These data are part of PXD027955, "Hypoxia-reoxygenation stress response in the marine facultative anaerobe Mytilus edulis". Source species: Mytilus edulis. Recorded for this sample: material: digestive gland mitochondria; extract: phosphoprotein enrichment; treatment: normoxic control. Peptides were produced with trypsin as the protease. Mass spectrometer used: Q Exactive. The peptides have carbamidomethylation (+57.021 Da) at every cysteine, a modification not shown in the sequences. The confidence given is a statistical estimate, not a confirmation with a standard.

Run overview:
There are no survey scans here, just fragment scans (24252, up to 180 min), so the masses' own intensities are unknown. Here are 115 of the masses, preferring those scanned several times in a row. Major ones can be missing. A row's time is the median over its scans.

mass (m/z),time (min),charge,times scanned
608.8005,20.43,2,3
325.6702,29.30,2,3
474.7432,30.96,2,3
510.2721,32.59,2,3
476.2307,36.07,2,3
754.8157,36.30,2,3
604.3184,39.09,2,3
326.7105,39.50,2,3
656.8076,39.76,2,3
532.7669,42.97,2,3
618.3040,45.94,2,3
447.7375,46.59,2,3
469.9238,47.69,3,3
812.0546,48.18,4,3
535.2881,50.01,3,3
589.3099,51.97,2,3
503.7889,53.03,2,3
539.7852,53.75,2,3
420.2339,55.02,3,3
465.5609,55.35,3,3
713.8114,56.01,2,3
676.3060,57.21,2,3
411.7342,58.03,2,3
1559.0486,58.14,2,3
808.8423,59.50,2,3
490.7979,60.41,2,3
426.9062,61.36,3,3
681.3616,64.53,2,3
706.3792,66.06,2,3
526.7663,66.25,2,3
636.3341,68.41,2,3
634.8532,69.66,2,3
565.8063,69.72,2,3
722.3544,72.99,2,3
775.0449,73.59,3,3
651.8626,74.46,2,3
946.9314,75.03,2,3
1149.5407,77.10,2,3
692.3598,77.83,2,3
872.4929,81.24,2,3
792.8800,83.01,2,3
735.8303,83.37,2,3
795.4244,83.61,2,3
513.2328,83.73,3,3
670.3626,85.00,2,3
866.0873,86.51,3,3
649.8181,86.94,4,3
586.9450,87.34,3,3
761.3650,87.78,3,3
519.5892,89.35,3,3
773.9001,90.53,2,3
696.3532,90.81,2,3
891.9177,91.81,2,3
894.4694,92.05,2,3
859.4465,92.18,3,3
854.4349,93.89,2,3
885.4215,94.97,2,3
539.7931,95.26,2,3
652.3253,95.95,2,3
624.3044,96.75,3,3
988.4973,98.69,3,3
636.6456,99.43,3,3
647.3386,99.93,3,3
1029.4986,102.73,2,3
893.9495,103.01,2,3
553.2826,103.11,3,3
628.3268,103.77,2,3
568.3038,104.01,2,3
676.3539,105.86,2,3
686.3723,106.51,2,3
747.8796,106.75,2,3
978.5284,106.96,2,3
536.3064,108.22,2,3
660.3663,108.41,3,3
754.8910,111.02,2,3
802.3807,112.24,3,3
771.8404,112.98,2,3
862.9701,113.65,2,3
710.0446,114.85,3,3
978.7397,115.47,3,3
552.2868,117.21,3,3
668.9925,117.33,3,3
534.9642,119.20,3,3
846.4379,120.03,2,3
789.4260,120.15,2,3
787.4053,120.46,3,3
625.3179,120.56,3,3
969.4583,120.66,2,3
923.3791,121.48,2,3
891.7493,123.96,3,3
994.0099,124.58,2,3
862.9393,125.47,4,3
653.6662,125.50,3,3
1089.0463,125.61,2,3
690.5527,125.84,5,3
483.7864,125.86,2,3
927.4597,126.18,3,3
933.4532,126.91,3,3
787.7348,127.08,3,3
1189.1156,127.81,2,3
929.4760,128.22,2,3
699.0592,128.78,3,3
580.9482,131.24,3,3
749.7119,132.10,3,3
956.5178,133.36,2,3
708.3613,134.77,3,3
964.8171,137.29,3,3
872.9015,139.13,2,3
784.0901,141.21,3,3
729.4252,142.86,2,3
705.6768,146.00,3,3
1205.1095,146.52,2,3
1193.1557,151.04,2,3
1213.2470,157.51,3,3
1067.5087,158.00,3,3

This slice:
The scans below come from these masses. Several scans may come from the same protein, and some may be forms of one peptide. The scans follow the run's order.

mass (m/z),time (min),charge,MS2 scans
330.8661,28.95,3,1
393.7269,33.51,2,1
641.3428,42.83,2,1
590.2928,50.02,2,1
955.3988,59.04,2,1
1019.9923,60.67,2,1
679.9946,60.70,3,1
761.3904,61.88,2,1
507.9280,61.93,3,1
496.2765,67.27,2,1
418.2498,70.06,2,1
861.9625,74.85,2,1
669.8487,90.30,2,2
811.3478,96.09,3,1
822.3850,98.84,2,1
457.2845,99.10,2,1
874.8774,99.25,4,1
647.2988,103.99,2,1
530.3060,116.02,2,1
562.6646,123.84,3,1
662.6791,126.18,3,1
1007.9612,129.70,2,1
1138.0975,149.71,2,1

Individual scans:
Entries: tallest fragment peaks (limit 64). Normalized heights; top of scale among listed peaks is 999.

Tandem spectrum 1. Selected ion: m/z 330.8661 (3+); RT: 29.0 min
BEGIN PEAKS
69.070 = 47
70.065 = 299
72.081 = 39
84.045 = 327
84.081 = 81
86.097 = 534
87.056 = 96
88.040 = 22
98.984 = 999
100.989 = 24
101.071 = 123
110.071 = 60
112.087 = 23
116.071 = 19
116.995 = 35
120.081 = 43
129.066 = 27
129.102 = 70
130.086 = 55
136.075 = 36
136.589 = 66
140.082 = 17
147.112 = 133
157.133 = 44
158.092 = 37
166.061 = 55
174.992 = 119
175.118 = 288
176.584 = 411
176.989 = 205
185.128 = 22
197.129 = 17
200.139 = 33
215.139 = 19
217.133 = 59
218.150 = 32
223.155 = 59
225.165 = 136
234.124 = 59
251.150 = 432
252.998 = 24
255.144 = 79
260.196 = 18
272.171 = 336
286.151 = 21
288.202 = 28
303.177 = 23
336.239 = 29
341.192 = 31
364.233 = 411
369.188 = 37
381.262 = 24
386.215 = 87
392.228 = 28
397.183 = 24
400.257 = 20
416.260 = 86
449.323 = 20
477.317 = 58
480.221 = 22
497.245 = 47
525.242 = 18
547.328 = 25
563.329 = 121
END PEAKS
Peak annotations: 175.118: y_1 +R; 272.171: y_2 +P; 136.589: y_2(2+); 386.215: y_3 +N; 251.150: b_2 +LH; 364.233: b_3 +I; 477.317: b_4 +I; 158.092: y_1-NH3; 255.144: y_2-NH3; 369.188: y_3-NH3; 497.245: y_4-NH3; 223.155: a_2; 336.239: a_3; 449.323: a_4; 70.065: immonium P; 84.045: immonium Q-NH3; 86.097: immonium L/I; 87.056: immonium N; 101.071: immonium Q; 110.071: immonium H; 112.087: immonium R-NH3
Best candidate: LHIIQNPR, high
Source protein: PLXNA (MEDL_1020, A0A8S3PQ76)

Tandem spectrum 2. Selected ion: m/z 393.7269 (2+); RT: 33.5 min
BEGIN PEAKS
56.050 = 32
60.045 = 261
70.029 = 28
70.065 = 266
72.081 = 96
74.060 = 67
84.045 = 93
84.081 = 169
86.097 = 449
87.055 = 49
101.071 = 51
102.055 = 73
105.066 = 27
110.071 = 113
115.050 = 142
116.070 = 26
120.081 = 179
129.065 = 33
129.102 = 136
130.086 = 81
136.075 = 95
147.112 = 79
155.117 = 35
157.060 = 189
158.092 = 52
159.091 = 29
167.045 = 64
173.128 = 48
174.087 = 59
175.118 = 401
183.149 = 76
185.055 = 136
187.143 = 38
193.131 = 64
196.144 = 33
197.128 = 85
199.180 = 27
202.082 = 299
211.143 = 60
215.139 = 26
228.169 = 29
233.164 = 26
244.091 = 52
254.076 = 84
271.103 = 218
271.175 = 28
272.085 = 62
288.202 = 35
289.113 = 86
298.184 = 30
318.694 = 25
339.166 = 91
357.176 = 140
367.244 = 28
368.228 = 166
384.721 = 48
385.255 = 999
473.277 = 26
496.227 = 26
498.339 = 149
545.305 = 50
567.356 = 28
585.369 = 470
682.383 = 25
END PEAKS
Peak annotations: 175.118: y_1 +R; 288.202: y_2 +L; 385.255: y_3 +P; 498.339: y_4 +L; 585.369: y_5 +S; 202.082: b_2 +SN; 289.113: b_3 +S; 158.092: y_1-NH3; 271.175: y_2-NH3; 367.244: y_3-H2O; 368.228: y_3-NH3; 567.356: y_5-H2O; 682.383: y_6-NH3; 185.055: b_2-NH3; 271.103: b_3-H2O; 272.085: b_3-NH3; 60.045: a_1; 174.087: a_2; 384.721: precursor-H2O(2+); 183.149: int(LP-CO); 211.143: int(LP); 70.065: immonium P; 86.097: immonium L/I; 87.055: immonium N
Best candidate: SNSLPLR, high
Source protein: PLXNA (MEDL_1020, A0A8S3PQ76)

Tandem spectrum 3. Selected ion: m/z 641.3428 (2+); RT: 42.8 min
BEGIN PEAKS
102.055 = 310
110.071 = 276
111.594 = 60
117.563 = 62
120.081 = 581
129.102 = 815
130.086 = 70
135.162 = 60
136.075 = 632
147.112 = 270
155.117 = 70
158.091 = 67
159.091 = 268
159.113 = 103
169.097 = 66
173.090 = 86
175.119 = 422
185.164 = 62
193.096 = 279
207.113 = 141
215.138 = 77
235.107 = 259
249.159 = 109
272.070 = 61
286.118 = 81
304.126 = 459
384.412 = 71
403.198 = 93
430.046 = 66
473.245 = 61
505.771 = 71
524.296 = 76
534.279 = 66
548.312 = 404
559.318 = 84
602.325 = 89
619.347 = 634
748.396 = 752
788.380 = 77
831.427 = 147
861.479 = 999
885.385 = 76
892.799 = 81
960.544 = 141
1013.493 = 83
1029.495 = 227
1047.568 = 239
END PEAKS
Peak annotations: 175.119: y_1 +R; 548.312: y_5; 619.347: y_6 +A; 748.396: y_7 +E; 861.479: y_8 +L; 960.544: y_9 +V; 1047.568: y_10 +S; 524.296: y_10(2+); 235.107: b_2 +FS; 158.091: y_1-NH3; 602.325: y_6-NH3; 304.126: b_3-H2O; 403.198: b_4-H2O; 207.113: a_2; 102.055: immonium E; 120.081: immonium F
Best candidate: FSSVLEAGTSKR, high
Source protein: Medium-chain acyl-CoA ligase ACSF2, mitochondrial (MEDL_16277, A0A8S3R3R6)

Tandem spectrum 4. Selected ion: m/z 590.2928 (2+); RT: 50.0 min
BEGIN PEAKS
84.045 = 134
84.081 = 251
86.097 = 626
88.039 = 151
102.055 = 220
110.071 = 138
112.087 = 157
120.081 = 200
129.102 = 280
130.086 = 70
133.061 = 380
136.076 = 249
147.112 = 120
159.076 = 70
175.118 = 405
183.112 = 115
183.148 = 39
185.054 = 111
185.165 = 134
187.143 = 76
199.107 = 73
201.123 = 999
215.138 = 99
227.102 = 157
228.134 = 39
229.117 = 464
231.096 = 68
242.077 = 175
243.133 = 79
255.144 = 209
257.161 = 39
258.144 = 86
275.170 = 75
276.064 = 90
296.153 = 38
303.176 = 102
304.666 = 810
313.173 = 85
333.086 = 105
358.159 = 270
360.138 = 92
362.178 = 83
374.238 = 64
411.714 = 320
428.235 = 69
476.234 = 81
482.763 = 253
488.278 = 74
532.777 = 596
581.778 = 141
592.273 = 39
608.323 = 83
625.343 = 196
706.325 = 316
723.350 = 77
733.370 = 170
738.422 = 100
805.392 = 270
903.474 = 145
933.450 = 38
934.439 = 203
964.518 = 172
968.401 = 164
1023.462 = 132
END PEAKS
Peak annotations: 175.118: y_1 +R; 608.323: y_4 +YNR; 304.666: y_4(2+); 723.350: y_5 +D; 362.178: y_5(2+); 411.714: y_6(2+) +V; 476.234: y_7(2+) +E; 532.777: y_8(2+) +L; 229.117: b_2 +DL; 358.159: b_3 +E; 428.235: y_3-NH3; 296.153: y_4-NH3(2+); 706.325: y_5-NH3; 805.392: y_6-NH3; 933.450: y_7-H2O; 934.439: y_7-NH3; 88.039: a_1; 201.123: a_2; 581.778: precursor-NH3(2+); 215.138: int(LE-CO); 243.133: int(LE); 84.045: immonium E-H2O; 86.097: immonium L/I; 102.055: immonium E; 112.087: immonium R-NH3; 136.076: immonium Y
Best candidate: DLEVDYNRR, high
Source protein: PLXNA (MEDL_1020, A0A8S3PQ76)

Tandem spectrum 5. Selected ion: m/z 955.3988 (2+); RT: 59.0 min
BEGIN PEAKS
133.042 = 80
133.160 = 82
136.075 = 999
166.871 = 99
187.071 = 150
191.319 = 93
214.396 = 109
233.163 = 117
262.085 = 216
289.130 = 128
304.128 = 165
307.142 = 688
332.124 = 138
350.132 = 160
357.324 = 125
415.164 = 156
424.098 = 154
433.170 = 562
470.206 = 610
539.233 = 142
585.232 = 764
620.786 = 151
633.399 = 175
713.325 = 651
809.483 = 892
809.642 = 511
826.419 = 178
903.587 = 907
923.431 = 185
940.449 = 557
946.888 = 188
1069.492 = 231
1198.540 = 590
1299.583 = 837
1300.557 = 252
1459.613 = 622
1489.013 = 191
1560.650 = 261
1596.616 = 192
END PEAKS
Peak annotations: 307.142: y_2 +CK; 470.206: y_3 +Y; 585.232: y_4 +D; 713.325: y_5 +K; 826.419: y_6 +I; 940.449: y_7 +N; 1069.492: y_8 +E; 1198.540: y_9 +E; 1299.583: y_10 +T; 1459.613: y_11 +C; 1560.650: y_12 +T; 187.071: b_2 +EG; 350.132: b_3 +Y; 289.130: y_2-H2O; 923.431: y_7-NH3; 332.124: b_3-H2O; 433.170: b_4-H2O; 946.888: precursor-NH3(2+); 262.085: int(TC); 133.042: immonium C(cam); 136.075: immonium Y
Best candidate: EGYTCTEENIKDYCK, high
Source protein: Medium-chain acyl-CoA ligase ACSF2, mitochondrial (MEDL_16277, A0A8S3R3R6)

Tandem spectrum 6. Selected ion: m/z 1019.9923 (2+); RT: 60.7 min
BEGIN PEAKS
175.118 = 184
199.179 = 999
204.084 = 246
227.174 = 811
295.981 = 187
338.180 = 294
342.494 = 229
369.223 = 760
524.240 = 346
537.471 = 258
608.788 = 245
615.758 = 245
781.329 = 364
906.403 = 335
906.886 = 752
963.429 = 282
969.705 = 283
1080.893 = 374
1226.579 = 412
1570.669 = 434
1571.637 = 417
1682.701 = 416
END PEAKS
Peak annotations: 175.118: y_1 +R; 338.180: y_2 +Y; 524.240: y_4 +GE; 1570.669: y_13; 906.403: y_15(2+) +LQ; 227.174: b_2 +LI; 199.179: a_2
Best candidate: LILQDDDNTTKQEGEYR with an M+1 precursor, low; LILQDDDN[Deamidated]TTKQEGEYR, very low; LILQDDDNTTKQ[Deamidated]EGEYR, very low
The extra dalton could be deamidation or an isotope peak.
Source protein: PLXNA (MEDL_1020, A0A8S3PQ76)

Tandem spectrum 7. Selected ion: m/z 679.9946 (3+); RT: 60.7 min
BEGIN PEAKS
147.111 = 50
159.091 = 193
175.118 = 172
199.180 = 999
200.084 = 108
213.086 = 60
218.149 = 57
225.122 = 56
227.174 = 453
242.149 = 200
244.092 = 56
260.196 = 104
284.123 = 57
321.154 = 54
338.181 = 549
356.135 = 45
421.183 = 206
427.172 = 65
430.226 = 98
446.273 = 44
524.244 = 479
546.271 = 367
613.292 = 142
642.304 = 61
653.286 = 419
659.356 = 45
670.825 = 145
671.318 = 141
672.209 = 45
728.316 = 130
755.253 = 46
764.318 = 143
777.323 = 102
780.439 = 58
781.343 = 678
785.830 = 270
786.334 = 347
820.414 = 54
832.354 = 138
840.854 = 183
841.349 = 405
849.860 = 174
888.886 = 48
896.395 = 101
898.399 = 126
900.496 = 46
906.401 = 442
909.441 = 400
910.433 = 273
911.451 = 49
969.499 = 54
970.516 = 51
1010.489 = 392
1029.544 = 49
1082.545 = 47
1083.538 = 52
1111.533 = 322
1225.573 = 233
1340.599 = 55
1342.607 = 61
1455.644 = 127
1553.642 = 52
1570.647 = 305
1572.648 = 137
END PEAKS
Peak annotations: 175.118: y_1 +R; 338.181: y_2 +Y; 524.244: y_4 +GE; 653.286: y_5 +E; 781.343: y_6 +Q; 909.441: y_7 +K; 1010.489: y_8 +T; 1111.533: y_9 +T; 1225.573: y_10 +N; 613.292: y_10(2+); 1340.599: y_11 +D; 728.316: y_12(2+) +D; 1570.647: y_13 +D; 785.830: y_13(2+); 849.860: y_14(2+) +Q; 906.401: y_15(2+) +L; 227.174: b_2 +LI; 321.154: y_2-NH3; 764.318: y_6-NH3; 1553.642: y_13-NH3; 777.323: y_13-NH3(2+); 840.854: y_14-H2O(2+); 841.349: y_14-NH3(2+); 199.180: a_2; 242.149: int(LQ); 244.092: int(QD); 786.334: y_13(2+) isotope
Best candidate: LILQDDDNTTKQEGEYR, high
Source protein: PLXNA (MEDL_1020, A0A8S3PQ76)

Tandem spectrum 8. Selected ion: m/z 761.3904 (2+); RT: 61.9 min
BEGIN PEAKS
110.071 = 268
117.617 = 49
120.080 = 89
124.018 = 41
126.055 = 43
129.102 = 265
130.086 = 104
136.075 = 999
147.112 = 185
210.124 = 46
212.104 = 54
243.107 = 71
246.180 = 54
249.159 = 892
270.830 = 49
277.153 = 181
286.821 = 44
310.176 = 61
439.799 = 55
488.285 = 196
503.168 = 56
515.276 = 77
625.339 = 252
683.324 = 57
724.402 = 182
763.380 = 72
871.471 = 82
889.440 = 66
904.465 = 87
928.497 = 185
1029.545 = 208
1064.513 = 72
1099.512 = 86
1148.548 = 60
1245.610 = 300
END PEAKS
Peak annotations: 147.112: y_1 +K; 246.180: y_2 +V; 488.285: y_4 +NQ; 625.339: y_5 +H; 724.402: y_6 +V; 871.471: y_7 +F; 928.497: y_8 +G; 1029.545: y_9 +T; 515.276: y_9(2+); 1245.610: y_11 +TD; 277.153: b_2 +YL; 1148.548: b_10; 129.102: y_1-H2O; 130.086: y_1-NH3; 249.159: a_2; 243.107: int(NQ); 110.071: immonium H; 120.080: immonium F; 136.075: immonium Y
Best candidate: YLTDTGFVHNQVK, high
Source protein: PLXNA (MEDL_1020, A0A8S3PQ76)

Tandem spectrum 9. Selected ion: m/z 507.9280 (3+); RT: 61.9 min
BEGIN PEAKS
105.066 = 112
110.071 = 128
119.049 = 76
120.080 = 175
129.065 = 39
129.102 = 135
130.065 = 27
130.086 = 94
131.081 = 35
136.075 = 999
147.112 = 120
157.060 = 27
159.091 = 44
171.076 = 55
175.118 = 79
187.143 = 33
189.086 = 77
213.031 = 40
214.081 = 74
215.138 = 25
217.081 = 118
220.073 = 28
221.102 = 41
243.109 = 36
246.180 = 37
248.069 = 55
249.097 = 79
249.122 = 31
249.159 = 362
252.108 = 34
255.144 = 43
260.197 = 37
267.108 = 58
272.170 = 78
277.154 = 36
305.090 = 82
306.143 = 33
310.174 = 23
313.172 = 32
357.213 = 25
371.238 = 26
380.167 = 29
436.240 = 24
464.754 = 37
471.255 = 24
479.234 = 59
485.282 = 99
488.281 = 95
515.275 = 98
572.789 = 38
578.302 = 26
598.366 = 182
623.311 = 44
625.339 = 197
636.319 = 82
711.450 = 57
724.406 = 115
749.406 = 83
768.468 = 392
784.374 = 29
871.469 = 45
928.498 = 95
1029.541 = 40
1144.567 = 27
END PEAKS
The same neutral mass as scan 8, in a different charge state and at about the same time. The peaks in common include that scan's y_2, y_4, y_5, y_6, y_7, y_8, y_9 and y_9(2+).
Peak annotations: 147.112: y_1 +K; 246.180: y_2 +V; 488.281: y_4 +NQ; 625.339: y_5 +H; 313.172: y_5(2+); 724.406: y_6 +V; 871.469: y_7 +F; 436.240: y_7(2+); 928.498: y_8 +G; 464.754: y_8(2+); 1029.541: y_9 +T; 515.275: y_9(2+); 1144.567: y_10 +D; 572.789: y_10(2+); 623.311: y_11(2+) +T; 277.154: b_2 +YL; 129.102: y_1-H2O; 130.086: y_1-NH3; 357.213: y_3-NH3; 471.255: y_4-NH3; 249.159: a_2; 187.143: int(LT-CO); 189.086: int(TD-CO); 215.138: int(LT); 217.081: int(TD); 243.109: int(NQ); 252.108: int(HN); 306.143: int(TGF); 380.167: int(HNQ); 479.234: int(VHNQ); 110.071: immonium H; 120.080: immonium F; 136.075: immonium Y
Best candidate: YLTDTGFVHNQVK, high
Source protein: PLXNA (MEDL_1020, A0A8S3PQ76)
Probable second peptide in the scan: SCGLLNVPR (2+), giving 175.118: y_1; 248.069: b_2; 272.170: y_2; 305.090: b_3; 371.238: y_3; 485.282: y_4; 598.366: y_5; 711.450: y_6; 768.468: y_7

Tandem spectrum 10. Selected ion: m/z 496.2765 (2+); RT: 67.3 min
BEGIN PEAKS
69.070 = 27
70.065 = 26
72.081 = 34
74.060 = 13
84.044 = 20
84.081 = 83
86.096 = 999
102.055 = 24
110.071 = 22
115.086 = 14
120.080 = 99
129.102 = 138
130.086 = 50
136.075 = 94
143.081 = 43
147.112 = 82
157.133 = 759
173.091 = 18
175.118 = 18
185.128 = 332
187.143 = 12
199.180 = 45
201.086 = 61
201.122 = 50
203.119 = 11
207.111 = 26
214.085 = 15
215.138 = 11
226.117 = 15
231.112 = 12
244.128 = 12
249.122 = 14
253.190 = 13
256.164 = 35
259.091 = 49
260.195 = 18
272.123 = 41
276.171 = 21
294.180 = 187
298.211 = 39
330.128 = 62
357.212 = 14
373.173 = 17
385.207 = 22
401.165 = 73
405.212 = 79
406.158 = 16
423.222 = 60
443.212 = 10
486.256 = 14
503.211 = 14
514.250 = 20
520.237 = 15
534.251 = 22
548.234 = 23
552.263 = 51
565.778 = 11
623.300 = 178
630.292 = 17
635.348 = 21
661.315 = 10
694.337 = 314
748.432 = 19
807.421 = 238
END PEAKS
Peak annotations: 147.112: y_1 +K; 294.180: y_2 +F; 423.222: y_3 +E; 552.263: y_4 +E; 623.300: y_5 +A; 694.337: y_6 +A; 807.421: y_7 +I; 185.128: b_2 +AI; 298.211: b_3 +I; 129.102: y_1-H2O; 130.086: y_1-NH3; 276.171: y_2-H2O; 405.212: y_3-H2O; 534.251: y_4-H2O; 157.133: a_2; 115.086: int(AA-CO); 143.081: int(AA); 173.091: int(AE-CO); 201.086: int(AE); 256.164: int(IAA); 259.091: int(EE); 272.123: int(AAE); 330.128: int(AEE); 385.207: int(IAAE); 401.165: int(AAEE); 406.158: int(EEF); 84.044: immonium E-H2O; 84.081: immonium K-NH3; 86.096: immonium L/I; 102.055: immonium E; 120.080: immonium F
Best candidate: AIIAAEEFK, high
Source protein: Medium-chain acyl-CoA ligase ACSF2, mitochondrial (MEDL_16277, A0A8S3R3R6)

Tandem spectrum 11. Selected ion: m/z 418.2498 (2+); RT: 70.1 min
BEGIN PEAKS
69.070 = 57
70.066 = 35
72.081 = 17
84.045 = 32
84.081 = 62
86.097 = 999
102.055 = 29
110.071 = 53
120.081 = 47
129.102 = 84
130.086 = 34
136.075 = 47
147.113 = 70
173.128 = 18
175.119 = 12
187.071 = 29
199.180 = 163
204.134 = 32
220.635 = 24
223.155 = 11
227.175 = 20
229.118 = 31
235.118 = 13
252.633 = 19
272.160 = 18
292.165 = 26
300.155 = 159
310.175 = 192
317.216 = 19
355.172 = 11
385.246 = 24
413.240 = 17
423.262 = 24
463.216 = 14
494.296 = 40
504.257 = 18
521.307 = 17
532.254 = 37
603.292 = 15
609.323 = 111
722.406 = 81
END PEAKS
Peak annotations: 147.113: y_1 +K; 310.175: y_2 +Y; 423.262: y_3 +I; 494.296: y_4 +A; 609.323: y_5 +D; 722.406: y_6 +L; 227.175: b_2 +IL; 413.240: b_4 +DA; 129.102: y_1-H2O; 130.086: y_1-NH3; 292.165: y_2-H2O; 199.180: a_2; 385.246: a_4; 187.071: int(DA); 229.118: int(LD); 300.155: int(LDA); 463.216: int(DAIY); 84.081: immonium K-NH3; 86.097: immonium L/I; 136.075: immonium Y
Best candidate: ILDAIYK, high
Source protein: PLXNA (MEDL_1020, A0A8S3PQ76)
Probable second peptide in the scan: M[Oxidation]RDIAEGFLGK (3+), giving 204.134: y_2; 317.216: y_3; 521.307: y_5; 532.254: b_4; 603.292: b_5

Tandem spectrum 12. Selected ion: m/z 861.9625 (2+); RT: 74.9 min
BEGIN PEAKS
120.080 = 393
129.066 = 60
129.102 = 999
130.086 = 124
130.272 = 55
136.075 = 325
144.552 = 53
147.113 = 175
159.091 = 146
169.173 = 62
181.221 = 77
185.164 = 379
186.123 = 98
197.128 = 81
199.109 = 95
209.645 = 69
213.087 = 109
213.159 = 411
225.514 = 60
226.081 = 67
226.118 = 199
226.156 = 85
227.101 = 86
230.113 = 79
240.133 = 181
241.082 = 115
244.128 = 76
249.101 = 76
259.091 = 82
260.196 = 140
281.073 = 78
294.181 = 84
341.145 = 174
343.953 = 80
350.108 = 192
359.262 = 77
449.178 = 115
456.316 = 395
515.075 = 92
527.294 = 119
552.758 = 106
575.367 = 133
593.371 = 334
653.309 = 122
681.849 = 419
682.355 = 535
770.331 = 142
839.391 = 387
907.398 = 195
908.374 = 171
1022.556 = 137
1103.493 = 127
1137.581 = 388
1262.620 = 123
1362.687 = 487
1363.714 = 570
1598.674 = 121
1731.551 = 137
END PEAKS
Peak annotations: 147.113: y_1 +K; 260.196: y_2 +I; 359.262: y_3 +V; 456.316: y_4 +P; 593.371: y_5 +H; 1022.556: y_9; 1137.581: y_10 +D; 1362.687: y_12 +PQ; 681.849: y_12(2+); 213.159: b_2 +VL; 129.102: y_1-H2O; 130.086: y_1-NH3; 682.355: b_6-H2O; 185.164: a_2; 341.145: int(PQD); 120.080: immonium F
Best candidate: VLFPQDNTVDHPVIK with an M+1 precursor, high
Source protein: PLXNA (MEDL_1020, A0A8S3PQ76)

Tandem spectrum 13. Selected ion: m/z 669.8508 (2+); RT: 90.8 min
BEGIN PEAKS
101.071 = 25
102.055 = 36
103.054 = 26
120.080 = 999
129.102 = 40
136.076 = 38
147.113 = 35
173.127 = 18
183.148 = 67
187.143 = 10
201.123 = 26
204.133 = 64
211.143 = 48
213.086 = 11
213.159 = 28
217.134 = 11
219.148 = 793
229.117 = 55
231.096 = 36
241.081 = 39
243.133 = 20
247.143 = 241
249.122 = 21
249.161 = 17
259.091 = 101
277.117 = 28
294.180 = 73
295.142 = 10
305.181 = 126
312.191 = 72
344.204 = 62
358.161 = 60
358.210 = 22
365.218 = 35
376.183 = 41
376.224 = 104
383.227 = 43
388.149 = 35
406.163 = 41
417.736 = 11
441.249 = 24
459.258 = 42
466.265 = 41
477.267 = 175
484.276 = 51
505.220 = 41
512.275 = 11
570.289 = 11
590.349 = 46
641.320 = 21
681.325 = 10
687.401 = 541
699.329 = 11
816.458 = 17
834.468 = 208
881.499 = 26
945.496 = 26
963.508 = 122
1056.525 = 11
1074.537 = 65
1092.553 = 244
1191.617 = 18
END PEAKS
Peak annotations: 147.113: y_1 +K; 204.133: y_2 +G; 305.181: y_3 +T; 477.267: y_5 +TA; 590.349: y_6 +L; 687.401: y_7 +P; 344.204: y_7(2+); 834.468: y_8 +F; 417.736: y_8(2+); 963.508: y_9 +E; 1092.553: y_10 +E; 1191.617: y_11 +V; 247.143: b_2 +FV; 376.183: b_3 +E; 129.102: y_1-H2O; 358.210: y_4-H2O; 459.258: y_5-H2O; 816.458: y_8-H2O; 945.496: y_9-H2O; 1074.537: y_10-H2O; 219.148: a_2; 183.148: int(PL-CO); 201.123: int(VE-CO); 211.143: int(PL); 229.117: int(VE); 231.096: int(EE-CO); 241.081: int(EE-H2O); 249.122: int(EF-CO); 259.091: int(EE); 277.117: int(EF); 294.180: int(PLT-H2O); 312.191: int(PLT); 358.161: int(VEE); 383.227: int(PLTA); 484.276: int(PLTAT); 102.055: immonium E; 120.080: immonium F
Best candidate: FVEEFPLTATGK, high
Source protein: Medium-chain acyl-CoA ligase ACSF2, mitochondrial (MEDL_16277, A0A8S3R3R6)

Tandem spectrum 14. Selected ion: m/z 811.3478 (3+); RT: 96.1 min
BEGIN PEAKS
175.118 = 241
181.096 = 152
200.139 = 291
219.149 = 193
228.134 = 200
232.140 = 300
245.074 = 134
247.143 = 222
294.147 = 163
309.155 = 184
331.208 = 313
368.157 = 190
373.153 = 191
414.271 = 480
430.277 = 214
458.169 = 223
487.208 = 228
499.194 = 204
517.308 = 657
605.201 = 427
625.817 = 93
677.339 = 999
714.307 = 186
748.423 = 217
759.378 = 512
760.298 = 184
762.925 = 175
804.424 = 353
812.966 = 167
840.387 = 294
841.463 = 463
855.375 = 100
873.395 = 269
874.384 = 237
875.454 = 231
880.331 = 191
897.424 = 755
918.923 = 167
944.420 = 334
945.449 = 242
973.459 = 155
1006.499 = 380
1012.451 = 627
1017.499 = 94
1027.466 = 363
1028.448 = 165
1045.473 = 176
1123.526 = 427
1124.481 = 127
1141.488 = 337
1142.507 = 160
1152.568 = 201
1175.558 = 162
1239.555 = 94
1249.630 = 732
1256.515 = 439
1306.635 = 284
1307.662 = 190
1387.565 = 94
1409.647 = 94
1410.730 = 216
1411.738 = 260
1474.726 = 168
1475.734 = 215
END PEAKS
Peak annotations: 175.118: y_1 +R; 232.140: y_2 +G; 331.208: y_3 +V; 430.277: y_4 +V; 517.308: y_5 +S; 677.339: y_6 +C; 897.424: y_8 +GY; 1012.451: y_9 +D; 1141.488: y_10 +E; 1256.515: y_11 +D; 1387.565: y_12 +M; 487.208: b_3 +WYH; 760.298: b_6 +TGD; 873.395: b_7 +I; 944.420: b_8 +A; 1045.473: b_9 +T; 855.375: b_7-H2O; 1027.466: b_9-H2O
Best candidate: WYHTGDIATMDEDGYCSVVGR, high
Source protein: Medium-chain acyl-CoA ligase ACSF2, mitochondrial (MEDL_16277, A0A8S3R3R6)

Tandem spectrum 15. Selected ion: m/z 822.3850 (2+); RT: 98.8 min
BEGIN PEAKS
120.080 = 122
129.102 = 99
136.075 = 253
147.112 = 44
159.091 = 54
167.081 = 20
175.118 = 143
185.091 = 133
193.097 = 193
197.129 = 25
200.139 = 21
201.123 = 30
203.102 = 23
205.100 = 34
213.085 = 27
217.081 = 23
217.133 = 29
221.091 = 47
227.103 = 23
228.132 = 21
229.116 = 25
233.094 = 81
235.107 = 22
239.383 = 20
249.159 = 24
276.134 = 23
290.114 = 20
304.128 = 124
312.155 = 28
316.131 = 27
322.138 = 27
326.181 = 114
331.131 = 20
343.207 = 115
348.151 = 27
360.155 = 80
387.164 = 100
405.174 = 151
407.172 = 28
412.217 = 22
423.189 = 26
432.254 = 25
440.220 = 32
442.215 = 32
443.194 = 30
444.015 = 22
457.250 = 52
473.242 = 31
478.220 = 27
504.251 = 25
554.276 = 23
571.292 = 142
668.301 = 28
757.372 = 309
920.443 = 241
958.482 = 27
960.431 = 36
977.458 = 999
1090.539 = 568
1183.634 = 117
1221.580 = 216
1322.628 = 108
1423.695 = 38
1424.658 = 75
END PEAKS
Peak annotations: 175.118: y_1 +R; 343.207: y_3 +PA; 457.250: y_4 +N; 571.292: y_5 +N; 757.372: y_6 +W; 920.443: y_7 +Y; 977.458: y_8 +G; 1090.539: y_9 +L; 1221.580: y_10 +M; 1322.628: y_11 +T; 221.091: b_2 +GY; 322.138: b_3 +T; 423.189: b_4 +T; 326.181: y_3-NH3; 440.220: y_4-NH3; 960.431: y_8-NH3; 304.128: b_3-H2O; 405.174: b_4-H2O; 193.097: a_2; 185.091: int(TT-H2O); 203.102: int(TT); 205.100: int(TM-CO); 233.094: int(TM); 407.172: int(GYW); 136.075: immonium Y; 159.091: immonium W
Best candidate: GYTTMLGYWNNPAR, high
Source protein: Medium-chain acyl-CoA ligase ACSF2, mitochondrial (MEDL_16277, A0A8S3R3R6)

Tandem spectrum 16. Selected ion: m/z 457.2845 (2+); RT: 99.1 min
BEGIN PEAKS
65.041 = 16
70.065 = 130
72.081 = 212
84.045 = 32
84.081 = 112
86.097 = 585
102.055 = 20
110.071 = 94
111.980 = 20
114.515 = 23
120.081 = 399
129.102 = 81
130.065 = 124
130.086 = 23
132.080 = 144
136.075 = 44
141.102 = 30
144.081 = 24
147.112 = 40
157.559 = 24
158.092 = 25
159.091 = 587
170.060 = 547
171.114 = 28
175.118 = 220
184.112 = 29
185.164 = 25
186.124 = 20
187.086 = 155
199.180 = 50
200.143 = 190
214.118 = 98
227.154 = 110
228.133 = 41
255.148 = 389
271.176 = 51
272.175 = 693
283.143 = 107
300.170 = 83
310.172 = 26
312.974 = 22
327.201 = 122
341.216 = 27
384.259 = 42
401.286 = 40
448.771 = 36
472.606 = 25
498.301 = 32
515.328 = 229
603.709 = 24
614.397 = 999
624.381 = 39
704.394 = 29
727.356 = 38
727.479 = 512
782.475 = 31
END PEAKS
Peak annotations: 175.118: y_1 +R; 401.286: y_3 +LL; 515.328: y_4 +N; 614.397: y_5 +V; 727.479: y_6 +L; 300.170: b_2 +WL; 158.092: y_1-NH3; 271.176: y_2-NH3; 384.259: y_3-NH3; 498.301: y_4-NH3; 272.175: a_2; 448.771: precursor-NH3(2+); 186.124: int(VN-CO); 214.118: int(VN); 228.133: int(NL); 327.201: int(LVN); 341.216: int(NLL); 72.081: immonium V; 86.097: immonium L/I; 159.091: immonium W
Best candidate: WLVNLLR, high
Source protein: DNA 3'-5' helicase (MEDL_37196, A0A8S3SSU3)

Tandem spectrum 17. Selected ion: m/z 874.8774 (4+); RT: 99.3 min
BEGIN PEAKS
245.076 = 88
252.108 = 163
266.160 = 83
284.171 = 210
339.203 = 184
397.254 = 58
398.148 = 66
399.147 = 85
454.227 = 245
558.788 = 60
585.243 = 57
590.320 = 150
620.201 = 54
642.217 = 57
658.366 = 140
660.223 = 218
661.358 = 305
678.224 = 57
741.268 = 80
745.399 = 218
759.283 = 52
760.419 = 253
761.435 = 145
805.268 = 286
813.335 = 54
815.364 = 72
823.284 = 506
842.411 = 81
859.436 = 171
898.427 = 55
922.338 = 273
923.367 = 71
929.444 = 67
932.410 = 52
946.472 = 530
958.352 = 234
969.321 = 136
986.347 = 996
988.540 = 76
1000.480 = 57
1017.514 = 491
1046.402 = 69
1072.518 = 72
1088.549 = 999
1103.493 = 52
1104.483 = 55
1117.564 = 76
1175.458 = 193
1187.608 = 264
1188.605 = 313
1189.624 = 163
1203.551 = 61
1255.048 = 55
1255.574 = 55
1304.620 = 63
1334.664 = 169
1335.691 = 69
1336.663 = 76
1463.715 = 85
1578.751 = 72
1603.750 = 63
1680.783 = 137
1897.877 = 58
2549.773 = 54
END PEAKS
Peak annotations: 284.171: y_2 +HK; 397.254: y_3 +L; 658.366: y_6 +GGF; 745.399: y_7 +S; 859.436: y_8 +N; 946.472: y_9 +S; 1017.514: y_10 +A; 1088.549: y_11 +A; 1187.608: y_12 +V; 1334.664: y_13 +F; 1463.715: y_14 +E; 1578.751: y_15 +D; 1255.048: y_23(2+); 252.108: b_2 +NH; 399.147: b_3 +M[Oxidation]; 660.223: b_5 +CT; 823.284: b_6 +Y; 986.347: b_7 +Y; 266.160: y_2-H2O; 842.411: y_8-NH3; 929.444: y_9-NH3; 1000.480: y_10-NH3; 642.217: b_5-H2O; 759.283: b_6-CH4SO; 805.268: b_6-H2O; 969.321: b_7-NH3; 958.352: a_7; 245.076: int(DE); 339.203: int(PLQ); 454.227: int(PLQD); 1188.605: y_12 isotope
Best candidate: NHM[Oxidation]CTYYPLQDCSETDEFVAASNSGGFLHK with an M+2 precursor, high
Source protein: PLXNA (MEDL_1020, A0A8S3PQ76)

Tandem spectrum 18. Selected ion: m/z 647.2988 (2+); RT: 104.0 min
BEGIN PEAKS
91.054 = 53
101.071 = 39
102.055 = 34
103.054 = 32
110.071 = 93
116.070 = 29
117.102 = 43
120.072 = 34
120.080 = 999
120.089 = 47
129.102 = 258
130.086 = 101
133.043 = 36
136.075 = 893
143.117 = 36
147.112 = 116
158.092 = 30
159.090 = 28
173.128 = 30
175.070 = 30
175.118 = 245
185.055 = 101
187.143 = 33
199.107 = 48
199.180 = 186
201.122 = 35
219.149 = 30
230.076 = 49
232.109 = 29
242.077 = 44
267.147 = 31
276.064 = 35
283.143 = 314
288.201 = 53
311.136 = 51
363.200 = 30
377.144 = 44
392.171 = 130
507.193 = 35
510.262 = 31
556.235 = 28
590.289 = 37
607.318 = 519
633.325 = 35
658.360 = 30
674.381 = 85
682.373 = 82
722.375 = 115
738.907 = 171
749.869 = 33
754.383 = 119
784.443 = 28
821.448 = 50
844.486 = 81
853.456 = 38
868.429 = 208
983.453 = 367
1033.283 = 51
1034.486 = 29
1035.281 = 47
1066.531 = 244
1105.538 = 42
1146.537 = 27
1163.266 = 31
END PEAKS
Peak annotations: 175.118: y_1 +R; 363.200: y_3 +ST; 510.262: y_4 +F; 607.318: y_5 +P; 754.383: y_6 +F; 868.429: y_7 +N; 983.453: y_8 +D; 1146.537: y_9 +Y; 311.136: b_2 +FY; 158.092: y_1-NH3; 590.289: y_5-NH3; 283.143: a_2; 230.076: int(DN); 377.144: int(DNF); 120.080: immonium F; 136.075: immonium Y
Best candidate: FYDNFPFSTR, high
Source protein: PLXNA (MEDL_1020, A0A8S3PQ76)

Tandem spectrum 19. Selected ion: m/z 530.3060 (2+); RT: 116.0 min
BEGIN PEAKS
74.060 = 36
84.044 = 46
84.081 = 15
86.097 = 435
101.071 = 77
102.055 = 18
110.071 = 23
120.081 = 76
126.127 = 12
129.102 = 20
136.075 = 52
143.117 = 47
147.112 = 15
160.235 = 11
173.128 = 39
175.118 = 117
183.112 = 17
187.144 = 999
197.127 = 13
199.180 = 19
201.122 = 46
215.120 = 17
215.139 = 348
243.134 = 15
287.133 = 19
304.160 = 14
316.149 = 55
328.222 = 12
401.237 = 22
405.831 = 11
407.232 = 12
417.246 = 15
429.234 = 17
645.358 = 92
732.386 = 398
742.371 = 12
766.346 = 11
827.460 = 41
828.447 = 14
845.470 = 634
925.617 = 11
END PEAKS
Peak annotations: 175.118: y_1 +R; 304.160: y_2 +E; 417.246: y_3 +I; 645.358: y_5 +DL; 732.386: y_6 +S; 845.470: y_7 +L; 215.139: b_2 +TL; 328.222: b_3 +L; 287.133: y_2-NH3; 827.460: y_7-H2O; 828.447: y_7-NH3; 197.127: b_2-H2O; 74.060: a_1; 187.144: a_2; 173.128: int(LS-CO); 183.112: int(LS-H2O); 201.122: int(LS); 243.134: int(IE); 316.149: int(LSD); 429.234: int(LLSD); 84.044: immonium E-H2O; 86.097: immonium L/I; 102.055: immonium E
Best candidate: TLLSDLIER, high
Source protein: PLXNA (MEDL_1020, A0A8S3PQ76)

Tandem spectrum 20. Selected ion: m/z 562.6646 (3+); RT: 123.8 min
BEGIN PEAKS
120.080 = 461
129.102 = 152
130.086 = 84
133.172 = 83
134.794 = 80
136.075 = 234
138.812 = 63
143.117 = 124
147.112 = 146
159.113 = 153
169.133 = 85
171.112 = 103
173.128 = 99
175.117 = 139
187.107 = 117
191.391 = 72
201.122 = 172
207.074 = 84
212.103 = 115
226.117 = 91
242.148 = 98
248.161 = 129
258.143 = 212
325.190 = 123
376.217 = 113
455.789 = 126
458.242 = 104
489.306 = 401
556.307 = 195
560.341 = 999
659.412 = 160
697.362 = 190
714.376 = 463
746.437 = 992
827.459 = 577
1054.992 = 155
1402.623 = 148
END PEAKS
Peak annotations: 147.112: y_1 +K; 248.161: y_2 +T; 376.217: y_3 +Q; 489.306: y_4 +L; 560.341: y_5 +A; 659.412: y_6 +V; 746.437: y_7 +S; 556.307: b_5; 714.376: b_7 +AS; 827.459: b_8 +L; 129.102: y_1-H2O; 130.086: y_1-NH3; 226.117: b_2-H2O; 325.190: b_3-H2O; 143.117: int(VA-CO); 159.113: int(SV-CO); 171.112: int(VA); 173.128: int(SL-CO); 187.107: int(SV); 201.122: int(SL); 242.148: int(LQ); 258.143: int(VAS)
Best candidate: DKVNVASLISVALQTK, high
Source protein: PLXNA (MEDL_1020, A0A8S3PQ76)

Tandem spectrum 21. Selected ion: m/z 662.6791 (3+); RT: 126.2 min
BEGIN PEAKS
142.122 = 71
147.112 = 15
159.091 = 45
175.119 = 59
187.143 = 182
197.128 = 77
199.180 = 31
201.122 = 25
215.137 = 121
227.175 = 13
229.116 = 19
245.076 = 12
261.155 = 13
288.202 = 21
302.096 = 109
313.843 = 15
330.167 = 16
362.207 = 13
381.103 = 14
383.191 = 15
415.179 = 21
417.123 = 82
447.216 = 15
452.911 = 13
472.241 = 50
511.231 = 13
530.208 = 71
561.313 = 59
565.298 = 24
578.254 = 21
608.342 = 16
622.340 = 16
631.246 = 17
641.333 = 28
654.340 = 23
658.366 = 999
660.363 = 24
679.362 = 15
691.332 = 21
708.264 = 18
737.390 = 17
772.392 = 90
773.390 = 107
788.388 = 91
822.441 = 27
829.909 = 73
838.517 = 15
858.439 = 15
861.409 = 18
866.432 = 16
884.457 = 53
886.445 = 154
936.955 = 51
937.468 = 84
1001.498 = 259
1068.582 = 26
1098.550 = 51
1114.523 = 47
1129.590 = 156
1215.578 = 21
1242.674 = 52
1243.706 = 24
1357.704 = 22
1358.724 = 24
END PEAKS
Peak annotations: 175.119: y_1 +R; 288.202: y_2 +L; 561.313: y_4 +SW; 658.366: y_5 +P; 773.390: y_6 +D; 1001.498: y_8 +DL; 1129.590: y_9 +K; 565.298: y_9(2+); 1242.674: y_10 +I; 1357.704: y_11 +D; 679.362: y_11(2+); 772.392: y_13(2+) +GE; 829.909: y_14(2+) +D; 886.445: y_15(2+) +L; 936.955: y_16(2+) +T; 215.137: b_2 +IT; 641.333: y_5-NH3; 197.128: b_2-H2O; 187.143: a_2; 201.122: int(LD-CO); 229.116: int(LD); 245.076: int(ED); 302.096: int(DGE); 330.167: int(TLD); 415.179: int(LDGE); 417.123: int(DGED); 472.241: int(DIKD); 159.091: immonium W
Best candidate: ITLDGEDIKDLDPSWLR, high
Source protein: ABCB8 (MEDL_47191, A0A8S3TLP8)

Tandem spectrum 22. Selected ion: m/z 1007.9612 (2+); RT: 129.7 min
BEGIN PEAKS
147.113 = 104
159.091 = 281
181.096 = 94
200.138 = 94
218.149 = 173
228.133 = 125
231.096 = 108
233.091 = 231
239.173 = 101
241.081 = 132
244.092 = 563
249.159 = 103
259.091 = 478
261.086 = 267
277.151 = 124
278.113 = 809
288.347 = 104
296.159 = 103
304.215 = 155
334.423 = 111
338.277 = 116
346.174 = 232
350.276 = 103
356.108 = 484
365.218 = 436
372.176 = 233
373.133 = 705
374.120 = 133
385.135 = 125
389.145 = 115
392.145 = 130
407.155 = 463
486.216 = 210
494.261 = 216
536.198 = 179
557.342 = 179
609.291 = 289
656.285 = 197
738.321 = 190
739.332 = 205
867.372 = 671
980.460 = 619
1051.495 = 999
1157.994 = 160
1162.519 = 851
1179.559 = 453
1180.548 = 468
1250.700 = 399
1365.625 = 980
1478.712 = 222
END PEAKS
Peak annotations: 147.113: y_1 +K; 218.149: y_2 +A; 365.218: y_3 +F; 494.261: y_4 +E; 609.291: y_5 +D; 738.321: y_6 +E; 867.372: y_7 +E; 980.460: y_8 +L; 1051.495: y_9 +A; 1179.559: y_10 +Q; 1365.625: y_11 +W; 1478.712: y_12 +L; 278.113: b_2 +YN; 407.155: b_3 +E; 536.198: b_4 +E; 200.138: y_2-H2O; 1162.519: y_10-NH3; 261.086: b_2-NH3; 389.145: b_3-H2O; 231.096: int(EE-CO); 241.081: int(EE-H2O); 244.092: int(NE); 259.091: int(EE); 356.108: int(EED-H2O); 372.176: int(EEL); 373.133: int(NEE); 374.120: int(EED); 392.145: int(DEF); 486.216: int(NEEL); 159.091: immonium W
Best candidate: YNEELWQALEEDEFAK with an M+1 precursor, high
Source protein: PLXNA (MEDL_1020, A0A8S3PQ76)

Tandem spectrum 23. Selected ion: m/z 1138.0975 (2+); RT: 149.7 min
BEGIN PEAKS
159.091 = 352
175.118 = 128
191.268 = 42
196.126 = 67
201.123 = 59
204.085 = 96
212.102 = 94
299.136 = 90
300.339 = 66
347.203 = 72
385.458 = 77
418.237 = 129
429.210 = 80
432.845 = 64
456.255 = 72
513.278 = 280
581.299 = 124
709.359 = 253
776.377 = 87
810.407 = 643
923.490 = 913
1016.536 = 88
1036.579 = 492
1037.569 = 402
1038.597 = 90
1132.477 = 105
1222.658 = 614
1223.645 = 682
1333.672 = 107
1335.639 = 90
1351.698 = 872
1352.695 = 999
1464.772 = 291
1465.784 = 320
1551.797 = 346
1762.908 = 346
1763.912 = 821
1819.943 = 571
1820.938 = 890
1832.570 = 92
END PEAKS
Peak annotations: 175.118: y_1 +R; 347.203: y_3 +TA; 418.237: y_4 +A; 581.299: y_5 +Y; 709.359: y_6 +Q; 810.407: y_7 +T; 923.490: y_8 +L; 1036.579: y_9 +I; 1222.658: y_10 +W; 1351.698: y_11 +E; 1464.772: y_12 +I; 1551.797: y_13 +S; 1762.908: y_15 +PN; 1819.943: y_16 +G; 456.255: b_4; 513.278: b_5 +G; 1352.695: b_12; 1465.784: b_13 +L; 1333.672: y_11-H2O; 201.123: int(SI); 212.102: int(PN); 299.136: int(PNS); 429.210: int(IEW); 159.091: immonium W; 1820.938: y_16 isotope
Best candidate: VGIWGPNSIEWILTQYATAR, high
Source protein: Medium-chain acyl-CoA ligase ACSF2, mitochondrial (MEDL_16277, A0A8S3R3R6)

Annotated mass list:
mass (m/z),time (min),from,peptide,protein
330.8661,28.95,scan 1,LHIIQNPR,PLXNA (A0A8S3PQ76)
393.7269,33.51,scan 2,SNSLPLR,PLXNA (A0A8S3PQ76)
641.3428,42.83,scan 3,FSSVLEAGTSKR,"Medium-chain acyl-CoA ligase ACSF2, mitochondrial (A0A8S3R3R6)"
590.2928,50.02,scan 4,DLEVDYNRR,PLXNA (A0A8S3PQ76)
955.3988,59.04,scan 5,EGYTCTEENIKDYCK,"Medium-chain acyl-CoA ligase ACSF2, mitochondrial (A0A8S3R3R6)"
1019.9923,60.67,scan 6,LILQDDDNTTKQEGEYR with an M+1 precursor (uncertain),PLXNA (A0A8S3PQ76)
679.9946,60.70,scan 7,LILQDDDNTTKQEGEYR,PLXNA (A0A8S3PQ76)
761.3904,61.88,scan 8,YLTDTGFVHNQVK,PLXNA (A0A8S3PQ76)
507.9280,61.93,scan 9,YLTDTGFVHNQVK,PLXNA (A0A8S3PQ76)
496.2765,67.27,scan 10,AIIAAEEFK,"Medium-chain acyl-CoA ligase ACSF2, mitochondrial (A0A8S3R3R6)"
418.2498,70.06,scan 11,ILDAIYK,PLXNA (A0A8S3PQ76)
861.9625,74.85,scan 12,VLFPQDNTVDHPVIK with an M+1 precursor,PLXNA (A0A8S3PQ76)
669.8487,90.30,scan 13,FVEEFPLTATGK,"Medium-chain acyl-CoA ligase ACSF2, mitochondrial (A0A8S3R3R6)"
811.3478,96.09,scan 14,WYHTGDIATMDEDGYCSVVGR,"Medium-chain acyl-CoA ligase ACSF2, mitochondrial (A0A8S3R3R6)"
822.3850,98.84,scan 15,GYTTMLGYWNNPAR,"Medium-chain acyl-CoA ligase ACSF2, mitochondrial (A0A8S3R3R6)"
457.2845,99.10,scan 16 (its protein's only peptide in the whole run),WLVNLLR,DNA 3'-5' helicase (A0A8S3SSU3) (rests on one peptide)
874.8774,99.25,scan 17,NHM[Oxidation]CTYYPLQDCSETDEFVAASNSGGFLHK with an M+2 precursor,PLXNA (A0A8S3PQ76)
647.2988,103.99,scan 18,FYDNFPFSTR,PLXNA (A0A8S3PQ76)
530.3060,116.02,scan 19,TLLSDLIER,PLXNA (A0A8S3PQ76)
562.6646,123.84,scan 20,DKVNVASLISVALQTK,PLXNA (A0A8S3PQ76)
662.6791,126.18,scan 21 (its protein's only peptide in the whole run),ITLDGEDIKDLDPSWLR,ABCB8 (A0A8S3TLP8) (rests on one peptide)
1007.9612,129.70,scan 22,YNEELWQALEEDEFAK with an M+1 precursor,PLXNA (A0A8S3PQ76)
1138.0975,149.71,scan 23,VGIWGPNSIEWILTQYATAR,"Medium-chain acyl-CoA ligase ACSF2, mitochondrial (A0A8S3R3R6)"

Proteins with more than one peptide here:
- Scans 1, 2, 4, 6, 7, 8, 9, 11, 12, 17, 18, 19, 20 and 22: 12 peptides of PLXNA (MEDL_1020, A0A8S3PQ76). These scans cover residues 236-265, 631-638, 742-754, 906-929, 966-981, 991-999, 1115-1121, 1154-1170, 1211-1220, 1336-1342 and 1456-1471 of its 1513 residues.
- Scans 3, 5, 10, 13, 14, 15 and 23: 7 peptides of Medium-chain acyl-CoA ligase ACSF2, mitochondrial (MEDL_16277, A0A8S3R3R6). These scans cover residues 777-796, 824-832, 880-891, 1111-1124, 1134-1154, 1206-1220 and 1234-1245 of its 1263 residues.